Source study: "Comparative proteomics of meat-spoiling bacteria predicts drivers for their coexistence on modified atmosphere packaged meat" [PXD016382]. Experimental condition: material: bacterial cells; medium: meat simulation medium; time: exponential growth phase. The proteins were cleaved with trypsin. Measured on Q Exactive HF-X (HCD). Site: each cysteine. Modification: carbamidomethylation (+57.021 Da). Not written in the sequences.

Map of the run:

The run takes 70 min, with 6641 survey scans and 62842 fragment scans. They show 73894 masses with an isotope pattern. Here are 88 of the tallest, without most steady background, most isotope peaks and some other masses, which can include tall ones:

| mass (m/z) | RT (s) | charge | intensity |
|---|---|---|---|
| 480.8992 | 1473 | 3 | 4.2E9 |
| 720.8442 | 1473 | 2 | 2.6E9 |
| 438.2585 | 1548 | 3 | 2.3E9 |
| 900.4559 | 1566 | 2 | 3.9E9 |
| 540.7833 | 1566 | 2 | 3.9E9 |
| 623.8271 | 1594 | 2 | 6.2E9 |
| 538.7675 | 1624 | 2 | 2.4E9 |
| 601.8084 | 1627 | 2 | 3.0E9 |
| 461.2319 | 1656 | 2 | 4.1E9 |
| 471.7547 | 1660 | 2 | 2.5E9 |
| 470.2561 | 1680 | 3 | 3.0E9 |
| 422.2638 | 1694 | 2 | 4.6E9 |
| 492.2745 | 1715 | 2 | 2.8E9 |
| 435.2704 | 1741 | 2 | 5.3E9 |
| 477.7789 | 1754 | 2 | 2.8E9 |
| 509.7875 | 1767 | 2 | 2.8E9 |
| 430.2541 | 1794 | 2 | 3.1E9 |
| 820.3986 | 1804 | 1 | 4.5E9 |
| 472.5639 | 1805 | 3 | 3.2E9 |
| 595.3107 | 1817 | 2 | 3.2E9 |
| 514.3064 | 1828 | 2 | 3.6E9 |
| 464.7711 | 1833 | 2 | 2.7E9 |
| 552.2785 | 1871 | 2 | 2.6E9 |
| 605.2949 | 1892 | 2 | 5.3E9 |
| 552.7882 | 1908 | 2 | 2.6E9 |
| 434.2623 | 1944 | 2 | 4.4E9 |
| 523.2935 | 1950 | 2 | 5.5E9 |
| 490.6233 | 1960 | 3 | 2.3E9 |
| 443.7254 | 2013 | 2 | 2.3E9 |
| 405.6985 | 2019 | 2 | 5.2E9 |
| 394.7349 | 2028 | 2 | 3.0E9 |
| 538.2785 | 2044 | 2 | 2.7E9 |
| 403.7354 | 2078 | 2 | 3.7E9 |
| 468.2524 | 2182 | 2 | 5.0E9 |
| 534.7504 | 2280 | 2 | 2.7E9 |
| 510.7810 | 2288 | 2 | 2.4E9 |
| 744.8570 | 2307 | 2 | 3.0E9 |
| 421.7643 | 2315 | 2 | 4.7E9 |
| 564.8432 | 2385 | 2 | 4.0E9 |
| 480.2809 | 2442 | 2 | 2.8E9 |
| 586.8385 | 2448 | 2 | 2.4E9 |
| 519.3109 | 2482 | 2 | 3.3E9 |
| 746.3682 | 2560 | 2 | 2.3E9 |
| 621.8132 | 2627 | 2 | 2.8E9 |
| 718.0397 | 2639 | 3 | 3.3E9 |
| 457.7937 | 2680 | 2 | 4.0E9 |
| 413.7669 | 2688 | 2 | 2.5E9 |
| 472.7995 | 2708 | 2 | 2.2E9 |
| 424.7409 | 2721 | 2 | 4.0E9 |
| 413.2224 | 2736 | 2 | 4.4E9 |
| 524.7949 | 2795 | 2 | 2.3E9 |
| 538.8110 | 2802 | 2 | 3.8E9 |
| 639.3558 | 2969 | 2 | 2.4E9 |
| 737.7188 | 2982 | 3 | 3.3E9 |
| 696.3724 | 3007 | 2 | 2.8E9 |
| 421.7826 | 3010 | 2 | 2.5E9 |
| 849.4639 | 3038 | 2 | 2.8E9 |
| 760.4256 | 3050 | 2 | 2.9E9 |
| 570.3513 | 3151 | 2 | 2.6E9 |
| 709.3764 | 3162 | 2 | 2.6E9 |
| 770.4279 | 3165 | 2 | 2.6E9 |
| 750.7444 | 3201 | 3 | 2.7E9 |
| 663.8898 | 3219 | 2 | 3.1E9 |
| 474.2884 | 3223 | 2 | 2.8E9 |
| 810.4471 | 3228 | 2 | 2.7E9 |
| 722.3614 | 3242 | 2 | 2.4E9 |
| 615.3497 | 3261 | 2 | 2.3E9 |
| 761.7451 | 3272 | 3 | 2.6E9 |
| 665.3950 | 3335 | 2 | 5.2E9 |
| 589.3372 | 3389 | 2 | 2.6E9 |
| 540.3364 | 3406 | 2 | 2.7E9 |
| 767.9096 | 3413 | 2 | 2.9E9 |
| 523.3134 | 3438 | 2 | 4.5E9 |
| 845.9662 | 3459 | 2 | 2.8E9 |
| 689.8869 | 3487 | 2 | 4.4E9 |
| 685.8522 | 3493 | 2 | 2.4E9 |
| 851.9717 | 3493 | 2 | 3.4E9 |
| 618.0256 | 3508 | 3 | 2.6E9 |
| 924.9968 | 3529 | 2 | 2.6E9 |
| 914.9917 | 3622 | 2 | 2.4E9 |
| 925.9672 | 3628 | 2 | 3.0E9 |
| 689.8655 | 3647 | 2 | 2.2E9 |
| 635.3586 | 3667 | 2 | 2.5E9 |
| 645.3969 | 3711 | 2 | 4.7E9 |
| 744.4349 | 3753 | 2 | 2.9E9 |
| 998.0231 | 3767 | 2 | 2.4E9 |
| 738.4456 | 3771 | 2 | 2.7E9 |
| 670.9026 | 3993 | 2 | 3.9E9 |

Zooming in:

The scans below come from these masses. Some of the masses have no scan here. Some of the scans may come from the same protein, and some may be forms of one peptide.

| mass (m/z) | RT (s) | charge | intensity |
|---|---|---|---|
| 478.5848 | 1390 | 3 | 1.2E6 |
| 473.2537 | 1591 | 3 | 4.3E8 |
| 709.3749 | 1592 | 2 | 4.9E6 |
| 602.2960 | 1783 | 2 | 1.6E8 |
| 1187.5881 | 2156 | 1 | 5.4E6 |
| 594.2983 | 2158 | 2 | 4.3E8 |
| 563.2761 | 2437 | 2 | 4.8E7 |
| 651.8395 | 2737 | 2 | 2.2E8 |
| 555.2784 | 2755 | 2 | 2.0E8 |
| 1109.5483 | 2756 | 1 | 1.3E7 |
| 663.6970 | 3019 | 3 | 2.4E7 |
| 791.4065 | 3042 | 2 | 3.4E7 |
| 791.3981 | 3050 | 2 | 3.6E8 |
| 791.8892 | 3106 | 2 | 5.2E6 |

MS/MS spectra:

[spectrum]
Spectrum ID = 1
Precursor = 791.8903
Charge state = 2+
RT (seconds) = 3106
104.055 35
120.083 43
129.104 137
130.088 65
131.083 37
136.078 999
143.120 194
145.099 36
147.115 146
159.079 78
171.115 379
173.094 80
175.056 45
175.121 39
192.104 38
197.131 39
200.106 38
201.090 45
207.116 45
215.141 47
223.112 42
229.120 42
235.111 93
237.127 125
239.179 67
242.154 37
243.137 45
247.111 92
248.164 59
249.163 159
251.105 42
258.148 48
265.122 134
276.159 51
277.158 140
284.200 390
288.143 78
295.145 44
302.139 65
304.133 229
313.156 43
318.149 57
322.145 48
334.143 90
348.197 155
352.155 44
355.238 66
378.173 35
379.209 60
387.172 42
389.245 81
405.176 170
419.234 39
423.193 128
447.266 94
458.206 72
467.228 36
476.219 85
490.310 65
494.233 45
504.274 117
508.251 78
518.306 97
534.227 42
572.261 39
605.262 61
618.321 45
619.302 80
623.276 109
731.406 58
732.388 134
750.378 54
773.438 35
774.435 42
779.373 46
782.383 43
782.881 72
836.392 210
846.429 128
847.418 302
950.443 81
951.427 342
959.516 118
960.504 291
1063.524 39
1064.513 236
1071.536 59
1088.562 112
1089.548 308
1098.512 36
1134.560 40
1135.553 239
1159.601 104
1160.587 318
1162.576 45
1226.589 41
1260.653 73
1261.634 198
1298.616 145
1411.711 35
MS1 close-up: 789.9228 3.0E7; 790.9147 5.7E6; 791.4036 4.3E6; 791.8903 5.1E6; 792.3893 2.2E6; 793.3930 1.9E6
Rank 1: ASYTAEIDLN[Deamidated]DLEK (very likely)
Source protein: Glutamine--fructose-6-phosphate aminotransferase [isomerizing] (glmS, A0AAW9JYT9)
Fragment annotation:
147.115,y1 +K
276.159,y2 +E
389.245,y3 +L
504.274,y4 +D
619.302,y5 +N[Deamidated]
732.388,y6 +L
847.418,y7 +D
960.504,y8 +I
1089.548,y9 +E
1160.587,y10 +A
1261.634,y11 +T
159.079,b2 +AS
322.145,b3 +Y
423.193,b4 +T
494.233,b5 +A
623.276,b6 +E
129.104,y1-H2O
130.088,y1-NH3
258.148,y2-H2O
1071.536,y9-H2O
304.133,b3-H2O
476.219,b5-H2O
605.262,b6-H2O
131.083,a2
782.881,p-H2O²⁺
302.139,TAE internal
334.143,SYT-H2O internal
352.155,SYT internal
136.078,imm. Y

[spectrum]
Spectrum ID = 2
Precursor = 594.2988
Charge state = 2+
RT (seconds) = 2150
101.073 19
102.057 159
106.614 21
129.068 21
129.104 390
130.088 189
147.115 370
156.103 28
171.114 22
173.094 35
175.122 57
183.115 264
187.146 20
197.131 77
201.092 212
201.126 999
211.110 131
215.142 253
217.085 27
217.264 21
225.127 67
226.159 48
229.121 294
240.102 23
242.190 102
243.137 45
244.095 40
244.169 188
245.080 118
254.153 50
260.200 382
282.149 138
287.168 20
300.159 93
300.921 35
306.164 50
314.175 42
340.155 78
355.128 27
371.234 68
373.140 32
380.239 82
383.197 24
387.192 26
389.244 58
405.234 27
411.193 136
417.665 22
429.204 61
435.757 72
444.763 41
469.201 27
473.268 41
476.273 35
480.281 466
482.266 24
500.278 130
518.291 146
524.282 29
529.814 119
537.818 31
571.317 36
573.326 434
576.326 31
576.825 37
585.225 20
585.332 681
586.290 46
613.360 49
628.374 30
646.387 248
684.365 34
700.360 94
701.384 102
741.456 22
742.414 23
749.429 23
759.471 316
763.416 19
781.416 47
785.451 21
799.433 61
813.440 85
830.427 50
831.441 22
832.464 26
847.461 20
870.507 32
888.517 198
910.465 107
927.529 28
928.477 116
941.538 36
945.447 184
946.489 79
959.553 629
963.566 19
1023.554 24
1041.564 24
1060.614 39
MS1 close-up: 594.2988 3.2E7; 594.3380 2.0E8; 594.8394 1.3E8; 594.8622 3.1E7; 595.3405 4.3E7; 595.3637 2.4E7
Rank 1: EIDEQPAVMR (very likely)
Source protein: Glutamine--fructose-6-phosphate aminotransferase [isomerizing] (glmS, A0AAW9JYT9)
Fragment annotation:
175.122,y1 +R
306.164,y2 +M
405.234,y3 +V
476.273,y4 +A
573.326,y5 +P
287.168,y5²⁺
701.384,y6 +Q
830.427,y7 +E
945.447,y8 +D
243.137,b2 +EI
684.365,y6-NH3
225.127,b2-H2O
340.155,b3-H2O
469.201,b4-H2O
102.057,a1
215.142,a2
101.073,imm. Q

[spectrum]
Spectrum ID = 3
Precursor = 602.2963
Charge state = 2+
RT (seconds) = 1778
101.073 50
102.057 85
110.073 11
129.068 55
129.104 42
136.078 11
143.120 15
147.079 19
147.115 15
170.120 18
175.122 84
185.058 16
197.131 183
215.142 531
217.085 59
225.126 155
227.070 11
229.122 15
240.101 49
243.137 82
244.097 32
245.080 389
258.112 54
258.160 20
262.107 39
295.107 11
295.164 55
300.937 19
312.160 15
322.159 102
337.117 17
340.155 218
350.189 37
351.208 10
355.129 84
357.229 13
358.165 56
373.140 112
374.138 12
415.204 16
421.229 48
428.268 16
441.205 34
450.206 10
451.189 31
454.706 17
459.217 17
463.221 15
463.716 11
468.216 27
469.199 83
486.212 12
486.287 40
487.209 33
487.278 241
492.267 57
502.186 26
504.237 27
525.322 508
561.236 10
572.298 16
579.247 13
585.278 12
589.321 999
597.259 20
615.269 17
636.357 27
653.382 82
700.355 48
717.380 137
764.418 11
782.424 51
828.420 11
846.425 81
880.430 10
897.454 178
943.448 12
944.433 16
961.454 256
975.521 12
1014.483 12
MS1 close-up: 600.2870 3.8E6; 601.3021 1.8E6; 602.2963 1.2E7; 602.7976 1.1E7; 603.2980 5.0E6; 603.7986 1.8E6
Relative to scan 2, the neutral mass is about 15.99 Da heavier. The peaks in common include scan 2's b2 and y1. Moved by the same mass, divided by the ion's charge: that scan's y2 to 322.159, y3 to 421.229, y4 to 492.267, y5 to 589.321, y5²⁺ to 295.164.
Rank 1: EIDEQPAVM[Oxidation]R (near certain)
Source protein: Glutamine--fructose-6-phosphate aminotransferase [isomerizing] (glmS, A0AAW9JYT9)
Fragment annotation:
175.122,y1 +R
322.159,y2 +M[Oxidation]
421.229,y3 +V
492.267,y4 +A
589.321,y5 +P
295.164,y5²⁺
717.380,y6 +Q
846.425,y7 +E
961.454,y8 +D
243.137,b2 +EI
358.165,b3 +D
487.209,b4 +E
615.269,b5 +Q
258.160,y2-CH4SO
357.229,y3-CH4SO
428.268,y4-CH4SO
525.322,y5-CH4SO
572.298,y5-NH3
653.382,y6-CH4SO
700.355,y6-NH3
782.424,y7-CH4SO
828.420,y7-H2O
415.204,y7-NH3²⁺
897.454,y8-CH4SO
943.448,y8-H2O
944.433,y8-NH3
225.126,b2-H2O
340.155,b3-H2O
469.199,b4-H2O
597.259,b5-H2O
102.057,a1
215.142,a2
459.217,a4
217.085,DE-CO internal
227.070,DE-H2O internal
229.122,ID internal
240.101,EQ-H2O internal
245.080,DE internal
258.112,EQ internal
355.129,DEQ-H2O internal
373.140,DEQ internal
101.073,imm. Q

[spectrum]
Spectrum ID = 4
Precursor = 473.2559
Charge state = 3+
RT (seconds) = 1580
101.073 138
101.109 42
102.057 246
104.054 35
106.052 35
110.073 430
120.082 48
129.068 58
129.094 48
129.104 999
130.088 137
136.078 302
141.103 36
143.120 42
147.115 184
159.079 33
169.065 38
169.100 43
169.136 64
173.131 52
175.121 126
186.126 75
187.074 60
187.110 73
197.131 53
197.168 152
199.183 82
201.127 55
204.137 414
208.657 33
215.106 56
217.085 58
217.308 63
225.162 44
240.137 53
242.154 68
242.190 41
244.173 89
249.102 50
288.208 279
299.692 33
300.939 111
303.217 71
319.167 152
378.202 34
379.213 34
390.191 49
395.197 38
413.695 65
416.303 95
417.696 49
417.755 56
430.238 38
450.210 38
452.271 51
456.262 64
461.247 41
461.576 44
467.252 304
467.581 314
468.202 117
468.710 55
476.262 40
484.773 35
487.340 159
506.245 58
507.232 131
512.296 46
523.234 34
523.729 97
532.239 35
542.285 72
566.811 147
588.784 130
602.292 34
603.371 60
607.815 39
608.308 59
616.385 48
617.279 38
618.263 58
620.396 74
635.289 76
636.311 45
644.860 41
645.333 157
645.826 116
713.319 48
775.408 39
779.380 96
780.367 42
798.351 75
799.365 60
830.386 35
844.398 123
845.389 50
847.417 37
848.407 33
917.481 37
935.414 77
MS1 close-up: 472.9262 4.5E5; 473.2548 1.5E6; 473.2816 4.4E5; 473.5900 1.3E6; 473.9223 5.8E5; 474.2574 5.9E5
Rank 1: KIIQHYQGMDGK (very likely)
Source protein: Glutamine--fructose-6-phosphate aminotransferase [isomerizing] (glmS, A0AAW9JYT9)
Fragment annotation:
147.115,y1 +K
204.137,y2 +G
319.167,y3 +D
450.210,y4 +M
507.232,y5 +G
635.289,y6 +Q
798.351,y7 +Y
935.414,y8 +H
468.202,y8²⁺
532.239,y9²⁺ +Q
588.784,y10²⁺ +I
645.333,y11²⁺ +I
242.190,b2 +KI
620.396,b5 +IQH
456.262,b7²⁺ +YQ
484.773,b8²⁺ +G
607.815,b10²⁺ +MD
636.311,b11²⁺ +G
129.104,y1-H2O
130.088,y1-NH3
186.126,y2-H2O
187.110,y2-NH3
617.279,y6-H2O
618.263,y6-NH3
523.234,y9-H2O²⁺
523.729,y9-NH3²⁺
225.162,b2-NH3
169.136,b3-H2O²⁺
603.371,b5-NH3
476.262,b8-NH3²⁺
101.109,a1
467.252,p-H2O³⁺
467.581,p-NH3³⁺
379.213,IQH internal
101.073,imm. Q
104.054,imm. M
110.073,imm. H
136.078,imm. Y

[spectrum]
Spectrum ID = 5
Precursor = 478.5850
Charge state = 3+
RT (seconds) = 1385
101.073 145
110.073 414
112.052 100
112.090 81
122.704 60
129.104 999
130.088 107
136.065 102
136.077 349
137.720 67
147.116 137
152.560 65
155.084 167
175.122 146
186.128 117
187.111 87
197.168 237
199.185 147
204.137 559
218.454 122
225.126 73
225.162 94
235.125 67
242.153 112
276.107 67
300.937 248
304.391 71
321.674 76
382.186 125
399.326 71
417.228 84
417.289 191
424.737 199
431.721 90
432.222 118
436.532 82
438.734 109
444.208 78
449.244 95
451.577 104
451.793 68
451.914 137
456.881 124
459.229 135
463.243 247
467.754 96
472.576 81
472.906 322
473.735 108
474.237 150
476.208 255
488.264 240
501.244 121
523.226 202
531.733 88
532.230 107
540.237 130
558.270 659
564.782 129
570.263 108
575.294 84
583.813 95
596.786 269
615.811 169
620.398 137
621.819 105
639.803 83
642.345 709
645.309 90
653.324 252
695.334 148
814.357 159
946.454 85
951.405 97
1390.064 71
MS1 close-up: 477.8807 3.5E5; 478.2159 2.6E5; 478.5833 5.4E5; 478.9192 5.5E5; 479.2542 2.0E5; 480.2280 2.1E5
Against scan 4, the neutral mass is about 15.99 Da heavier. Recurring here: scan 4's b5, y1 and y2. Shifted by that mass, divided by the ion's charge: scan 4's b10²⁺ to 615.811, y5 to 523.226, y7 to 814.357, y8 to 951.405, y9²⁺ to 540.237.
Rank 1: KIIQHYQGM[Oxidation]DGK (near certain)
Source protein: Glutamine--fructose-6-phosphate aminotransferase [isomerizing] (glmS, A0AAW9JYT9)
Fragment annotation:
147.116,y1 +K
204.137,y2 +G
523.226,y5 +GM[Oxidation]D
814.357,y7 +YQ
951.405,y8 +H
476.208,y8²⁺
540.237,y9²⁺ +Q
596.786,y10²⁺ +I
653.324,y11²⁺ +I
620.398,b5
615.811,b10²⁺
129.104,y1-H2O
130.088,y1-NH3
186.128,y2-H2O
187.111,y2-NH3
459.229,y5-CH4SO
444.208,y8-CH4SO²⁺
531.733,y9-NH3²⁺
564.782,y10-CH4SO²⁺
225.162,b2-NH3
472.576,p-H2O³⁺
472.906,p-NH3³⁺
101.073,imm. Q
110.073,imm. H
136.077,imm. Y
532.230,y9-NH3²⁺+i

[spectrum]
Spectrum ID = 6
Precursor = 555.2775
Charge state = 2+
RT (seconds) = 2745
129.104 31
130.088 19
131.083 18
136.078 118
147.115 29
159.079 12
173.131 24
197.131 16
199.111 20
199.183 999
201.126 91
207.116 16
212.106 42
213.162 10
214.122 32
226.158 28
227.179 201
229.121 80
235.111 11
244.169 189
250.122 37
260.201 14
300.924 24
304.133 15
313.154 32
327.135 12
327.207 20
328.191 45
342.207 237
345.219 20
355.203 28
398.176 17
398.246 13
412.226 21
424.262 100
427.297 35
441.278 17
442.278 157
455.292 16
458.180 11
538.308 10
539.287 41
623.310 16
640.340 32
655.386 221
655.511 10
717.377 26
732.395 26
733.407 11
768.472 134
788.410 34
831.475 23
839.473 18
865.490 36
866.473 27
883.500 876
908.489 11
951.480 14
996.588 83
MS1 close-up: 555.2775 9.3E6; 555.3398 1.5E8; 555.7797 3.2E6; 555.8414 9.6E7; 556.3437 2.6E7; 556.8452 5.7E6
Rank 1: GTYAYYMLK (very likely)
Source protein: Glutamine--fructose-6-phosphate aminotransferase [isomerizing] (glmS, A0AAW9JYT9)
Fragment annotation:
147.115,y1 +K
260.201,y2 +L
717.377,y5 +YYM
788.410,y6 +A
951.480,y7 +Y
159.079,b2 +GT
129.104,y1-H2O
130.088,y1-NH3
304.133,b3-H2O
131.083,a2
136.078,imm. Y
Apparently also in the isolation window: LIDIVNPTPK, charge 2, m/z 555.34; its peaks: b2 227.179, y2 244.169, b3 342.207, y3 345.219, b4 455.292, y6 655.386, y7 768.472, y8 883.500, y9 996.588

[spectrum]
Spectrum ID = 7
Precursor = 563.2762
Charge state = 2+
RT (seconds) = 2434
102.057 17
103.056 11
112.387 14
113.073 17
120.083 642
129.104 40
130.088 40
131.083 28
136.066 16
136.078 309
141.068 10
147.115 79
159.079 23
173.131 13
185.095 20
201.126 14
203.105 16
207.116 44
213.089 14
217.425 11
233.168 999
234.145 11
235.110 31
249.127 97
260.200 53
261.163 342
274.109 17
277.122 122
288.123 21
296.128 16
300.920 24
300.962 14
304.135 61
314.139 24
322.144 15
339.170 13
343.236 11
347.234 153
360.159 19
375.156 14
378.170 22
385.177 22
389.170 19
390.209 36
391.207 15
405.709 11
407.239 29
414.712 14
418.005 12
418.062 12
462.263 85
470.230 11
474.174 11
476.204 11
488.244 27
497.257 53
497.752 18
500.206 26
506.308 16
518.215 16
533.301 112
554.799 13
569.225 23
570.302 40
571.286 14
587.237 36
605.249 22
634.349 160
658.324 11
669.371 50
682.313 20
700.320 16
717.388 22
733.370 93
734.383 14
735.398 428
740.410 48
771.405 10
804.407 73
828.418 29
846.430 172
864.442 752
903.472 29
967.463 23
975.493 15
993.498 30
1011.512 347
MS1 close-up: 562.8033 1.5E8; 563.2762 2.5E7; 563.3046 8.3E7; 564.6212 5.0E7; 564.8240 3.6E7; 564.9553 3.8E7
Against scan 6, the neutral mass is about 16.00 Da heavier. Shared peaks include that scan's b2, y1 and y2. Shifted by that mass: that scan's y5 to 733.370, y6 to 804.407, y7 to 967.463.
Rank 1: GTYAYYM[Oxidation]LK (very likely)
Source protein: Glutamine--fructose-6-phosphate aminotransferase [isomerizing] (glmS, A0AAW9JYT9)
Fragment annotation:
147.115,y1 +K
260.200,y2 +L
407.239,y3 +M[Oxidation]
570.302,y4 +Y
733.370,y5 +Y
804.407,y6 +A
967.463,y7 +Y
159.079,b2 +GT
322.144,b3 +Y
129.104,y1-H2O
130.088,y1-NH3
343.236,y3-CH4SO
390.209,y3-NH3
669.371,y5-CH4SO
740.410,y6-CH4SO
903.472,y7-CH4SO
141.068,b2-H2O
304.135,b3-H2O
131.083,a2
136.078,imm. Y

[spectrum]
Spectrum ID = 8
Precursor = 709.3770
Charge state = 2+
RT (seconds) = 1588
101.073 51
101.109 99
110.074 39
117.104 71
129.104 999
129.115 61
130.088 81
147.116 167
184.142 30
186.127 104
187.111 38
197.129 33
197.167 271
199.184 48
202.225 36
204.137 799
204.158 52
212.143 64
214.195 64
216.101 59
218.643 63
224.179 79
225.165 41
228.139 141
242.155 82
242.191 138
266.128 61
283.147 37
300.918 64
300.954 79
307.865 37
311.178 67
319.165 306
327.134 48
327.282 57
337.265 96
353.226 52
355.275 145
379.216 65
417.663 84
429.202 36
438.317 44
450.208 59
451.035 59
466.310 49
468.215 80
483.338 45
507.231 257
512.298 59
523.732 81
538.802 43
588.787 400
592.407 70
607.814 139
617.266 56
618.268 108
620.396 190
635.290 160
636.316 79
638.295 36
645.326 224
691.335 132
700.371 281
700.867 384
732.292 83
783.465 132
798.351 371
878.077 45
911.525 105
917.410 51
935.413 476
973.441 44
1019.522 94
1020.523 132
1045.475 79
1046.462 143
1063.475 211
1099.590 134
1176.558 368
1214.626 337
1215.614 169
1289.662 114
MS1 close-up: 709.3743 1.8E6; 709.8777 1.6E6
Same neutral mass as scan 4, in a different charge state and at about the same time. Recurring here: scan 4's y3, y4, y5, y6, y7, y8, y10²⁺ and y11²⁺.
Rank 1: KIIQHYQGMDGK (near certain)
Source protein: Glutamine--fructose-6-phosphate aminotransferase [isomerizing] (glmS, A0AAW9JYT9)
Fragment annotation:
147.116,y1 +K
204.137,y2 +G
319.165,y3 +D
450.208,y4 +M
507.231,y5 +G
635.290,y6 +Q
798.351,y7 +Y
935.413,y8 +H
468.215,y8²⁺
1063.475,y9 +Q
1176.558,y10 +I
588.787,y10²⁺
1289.662,y11 +I
645.326,y11²⁺
242.191,b2 +KI
355.275,b3 +I
483.338,b4 +Q
620.396,b5 +H
783.465,b6 +Y
911.525,b7 +Q
1099.590,b9 +GM
1214.626,b10 +D
607.814,b10²⁺
636.316,b11²⁺ +G
129.104,y1-H2O
130.088,y1-NH3
186.127,y2-H2O
187.111,y2-NH3
618.268,y6-NH3
917.410,y8-H2O
1045.475,y9-H2O
1046.462,y9-NH3
523.732,y9-NH3²⁺
224.179,b2-H2O
225.165,b2-NH3
337.265,b3-H2O
466.310,b4-NH3
101.109,a1
214.195,a2
327.282,a3
700.371,p-H2O²⁺
700.867,p-NH3²⁺
242.155,IQ internal
266.128,QH internal
379.216,IQH internal
101.073,imm. Q
110.074,imm. H

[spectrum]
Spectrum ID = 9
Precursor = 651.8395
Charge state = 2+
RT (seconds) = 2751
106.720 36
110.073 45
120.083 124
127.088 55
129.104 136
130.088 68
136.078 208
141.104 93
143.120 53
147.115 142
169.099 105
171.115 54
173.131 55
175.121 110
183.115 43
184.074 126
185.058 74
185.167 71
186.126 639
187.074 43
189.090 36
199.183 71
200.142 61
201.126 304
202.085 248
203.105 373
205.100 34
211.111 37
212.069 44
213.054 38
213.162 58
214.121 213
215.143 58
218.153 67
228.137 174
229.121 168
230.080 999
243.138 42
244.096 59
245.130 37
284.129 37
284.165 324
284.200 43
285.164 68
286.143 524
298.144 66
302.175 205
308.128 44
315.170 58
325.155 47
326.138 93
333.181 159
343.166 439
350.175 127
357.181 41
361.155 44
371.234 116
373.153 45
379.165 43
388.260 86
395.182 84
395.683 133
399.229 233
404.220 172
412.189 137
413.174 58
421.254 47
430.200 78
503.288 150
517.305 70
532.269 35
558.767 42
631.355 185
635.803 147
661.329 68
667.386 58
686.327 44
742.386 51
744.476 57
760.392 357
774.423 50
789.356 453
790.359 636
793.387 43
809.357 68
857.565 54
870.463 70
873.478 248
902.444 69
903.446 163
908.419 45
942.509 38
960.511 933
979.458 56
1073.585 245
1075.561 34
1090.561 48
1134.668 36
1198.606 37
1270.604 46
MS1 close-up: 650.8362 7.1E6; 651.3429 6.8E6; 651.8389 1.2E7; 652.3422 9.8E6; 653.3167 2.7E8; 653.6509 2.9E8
Rank 1: NDISIENLAGEK (near certain)
Source protein: Glutamine--fructose-6-phosphate aminotransferase [isomerizing] (glmS, A0AAW9JYT9)
Fragment annotation:
147.115,y1 +K
333.181,y3 +GE
404.220,y4 +A
517.305,y5 +L
631.355,y6 +N
760.392,y7 +E
873.478,y8 +I
960.511,y9 +S
230.080,b2 +ND
343.166,b3 +I
430.200,b4 +S
129.104,y1-H2O
130.088,y1-NH3
742.386,y7-H2O
942.509,y9-H2O
212.069,b2-H2O
213.054,b2-NH3
325.155,b3-H2O
326.138,b3-NH3
412.189,b4-H2O
413.174,b4-NH3
202.085,a2
315.170,a3
357.181,IEN internal
Apparently also in the isolation window: DLGLLPCGYHR, charge 2, m/z 650.84; its peaks: y1 175.121, b2 229.121, b3 286.143, b4 399.229, y4 532.269, y6 789.356, y7 902.444

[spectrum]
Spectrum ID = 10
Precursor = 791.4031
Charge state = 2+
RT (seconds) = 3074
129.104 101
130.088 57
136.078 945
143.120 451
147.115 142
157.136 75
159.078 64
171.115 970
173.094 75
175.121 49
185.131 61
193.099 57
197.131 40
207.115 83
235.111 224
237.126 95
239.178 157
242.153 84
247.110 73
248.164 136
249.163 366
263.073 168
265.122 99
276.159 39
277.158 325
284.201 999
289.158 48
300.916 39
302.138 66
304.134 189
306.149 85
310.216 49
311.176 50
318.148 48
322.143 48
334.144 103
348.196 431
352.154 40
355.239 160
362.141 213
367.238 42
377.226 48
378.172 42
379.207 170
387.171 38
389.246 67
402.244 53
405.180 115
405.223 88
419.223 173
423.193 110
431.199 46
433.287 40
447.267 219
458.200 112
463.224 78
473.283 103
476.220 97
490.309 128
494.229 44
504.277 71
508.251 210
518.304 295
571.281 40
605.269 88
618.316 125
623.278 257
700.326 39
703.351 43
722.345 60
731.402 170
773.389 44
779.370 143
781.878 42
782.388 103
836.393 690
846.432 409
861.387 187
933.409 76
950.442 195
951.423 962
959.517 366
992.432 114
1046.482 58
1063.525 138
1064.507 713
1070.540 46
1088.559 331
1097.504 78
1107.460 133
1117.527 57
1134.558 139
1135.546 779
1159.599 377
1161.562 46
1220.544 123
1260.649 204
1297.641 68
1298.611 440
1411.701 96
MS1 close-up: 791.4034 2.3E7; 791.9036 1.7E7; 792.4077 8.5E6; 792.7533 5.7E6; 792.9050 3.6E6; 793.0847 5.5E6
Compared with scan 1, this peptide measures about 0.97 Da lighter. Recurring here: scan 1's b3, b4, b5, b6, y1, y2, y3 and y4. Shifted by that mass: scan 1's y5 to 618.316, y6 to 731.402, y7 to 846.432, y8 to 959.517, y9 to 1088.559.
Rank 1: ASYTAEIDLNDLEK (very likely)
Source protein: Glutamine--fructose-6-phosphate aminotransferase [isomerizing] (glmS, A0AAW9JYT9)
Fragment annotation:
147.115,y1 +K
276.159,y2 +E
389.246,y3 +L
504.277,y4 +D
618.316,y5 +N
731.402,y6 +L
846.432,y7 +D
959.517,y8 +I
1088.559,y9 +E
1159.599,y10 +A
1260.649,y11 +T
159.078,b2 +AS
322.143,b3 +Y
423.193,b4 +T
494.229,b5 +A
623.278,b6 +E
129.104,y1-H2O
130.088,y1-NH3
1070.540,y9-H2O
703.351,y12-H2O²⁺
304.134,b3-H2O
405.180,b4-H2O
476.220,b5-H2O
605.269,b6-H2O
782.388,p-H2O²⁺
302.138,TAE internal
334.144,SYT-H2O internal
352.154,SYT internal
136.078,imm. Y

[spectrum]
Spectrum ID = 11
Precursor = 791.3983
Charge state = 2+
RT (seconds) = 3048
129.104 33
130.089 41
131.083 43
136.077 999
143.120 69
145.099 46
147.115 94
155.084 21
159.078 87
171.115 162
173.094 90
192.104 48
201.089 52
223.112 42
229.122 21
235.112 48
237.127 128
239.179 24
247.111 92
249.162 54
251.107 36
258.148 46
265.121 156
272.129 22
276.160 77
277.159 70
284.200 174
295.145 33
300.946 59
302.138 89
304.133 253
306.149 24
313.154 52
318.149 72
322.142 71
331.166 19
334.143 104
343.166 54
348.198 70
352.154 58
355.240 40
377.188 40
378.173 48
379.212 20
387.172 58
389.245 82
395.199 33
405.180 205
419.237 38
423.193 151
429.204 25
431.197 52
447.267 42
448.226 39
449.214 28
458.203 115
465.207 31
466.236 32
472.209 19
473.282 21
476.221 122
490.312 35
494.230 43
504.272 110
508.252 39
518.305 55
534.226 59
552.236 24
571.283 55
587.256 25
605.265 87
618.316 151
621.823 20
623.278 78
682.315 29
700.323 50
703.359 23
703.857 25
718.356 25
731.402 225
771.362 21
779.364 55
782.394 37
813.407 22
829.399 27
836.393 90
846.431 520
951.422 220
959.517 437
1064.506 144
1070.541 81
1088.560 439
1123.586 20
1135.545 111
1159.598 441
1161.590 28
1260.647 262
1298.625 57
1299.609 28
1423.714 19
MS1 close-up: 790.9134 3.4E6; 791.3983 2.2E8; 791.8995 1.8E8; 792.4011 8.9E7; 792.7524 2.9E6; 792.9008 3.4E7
Same precursor as scan 10 and at about the same time. Shared peaks include scan 10's y4, y5, y6, y7, y8, y9, y10 and y11.
Rank 1: ASYTAEIDLNDLEK (near certain)
Source protein: Glutamine--fructose-6-phosphate aminotransferase [isomerizing] (glmS, A0AAW9JYT9)
Fragment annotation:
147.115,y1 +K
276.160,y2 +E
389.245,y3 +L
504.272,y4 +D
618.316,y5 +N
731.402,y6 +L
846.431,y7 +D
959.517,y8 +I
1088.560,y9 +E
1159.598,y10 +A
1260.647,y11 +T
1423.714,y12 +Y
159.078,b2 +AS
322.142,b3 +Y
423.193,b4 +T
494.230,b5 +A
623.278,b6 +E
129.104,y1-H2O
130.089,y1-NH3
258.148,y2-H2O
829.399,y7-NH3
1070.541,y9-H2O
621.823,y11-H2O²⁺
703.359,y12-H2O²⁺
304.133,b3-H2O
405.180,b4-H2O
476.221,b5-H2O
605.265,b6-H2O
718.356,b7-H2O
131.083,a2
395.199,a4
466.236,a5
782.394,p-H2O²⁺
145.099,TA-CO internal
155.084,TA-H2O internal
173.094,TA internal
201.089,AE internal
223.112,SY-CO internal
229.122,ID internal
237.127,YT-CO internal
247.111,YT-H2O internal
251.107,SY internal
265.121,YT internal
302.138,TAE internal
334.143,SYT-H2O internal
343.166,DLN internal
352.154,SYT internal
429.204,AEID internal
465.207,YTAE internal
472.209,NDLE internal
136.077,imm. Y
703.857,y12-H2O²⁺+i
Apparently also in the isolation window: AVLYAINGGVDEMTK, charge 2, m/z 790.92; its peaks: b2 171.115, b3 284.200, b4 447.267, y4 508.252, b5 518.305, y8 836.393

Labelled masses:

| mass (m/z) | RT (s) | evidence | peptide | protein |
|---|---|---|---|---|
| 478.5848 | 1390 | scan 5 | KIIQHYQGM[Oxidation]DGK | glmS |
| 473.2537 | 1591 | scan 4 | KIIQHYQGMDGK | glmS |
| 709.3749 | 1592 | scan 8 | KIIQHYQGMDGK | glmS |
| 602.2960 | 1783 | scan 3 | EIDEQPAVM[Oxidation]R | glmS |
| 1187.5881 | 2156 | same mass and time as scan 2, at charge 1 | EIDEQPAVMR | glmS |
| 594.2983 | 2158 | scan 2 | EIDEQPAVMR | glmS |
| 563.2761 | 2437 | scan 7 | GTYAYYM[Oxidation]LK | glmS |
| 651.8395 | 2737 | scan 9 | NDISIENLAGEK | glmS |
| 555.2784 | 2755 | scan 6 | GTYAYYMLK | glmS |
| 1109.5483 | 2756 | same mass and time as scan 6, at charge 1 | GTYAYYMLK | glmS |
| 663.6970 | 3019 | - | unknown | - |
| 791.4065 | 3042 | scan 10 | ASYTAEIDLNDLEK | glmS |
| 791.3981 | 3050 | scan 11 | ASYTAEIDLNDLEK | glmS |
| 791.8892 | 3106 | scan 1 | ASYTAEIDLN[Deamidated]DLEK | glmS |

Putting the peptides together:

- Scans 1, 2, 3, 4, 5, 6, 7, 8, 9, 10 and 11: 5 peptides of Glutamine--fructose-6-phosphate aminotransferase [isomerizing] (glmS, A0AAW9JYT9). These scans cover residues 219-230 and 234-278 of its 602 residues.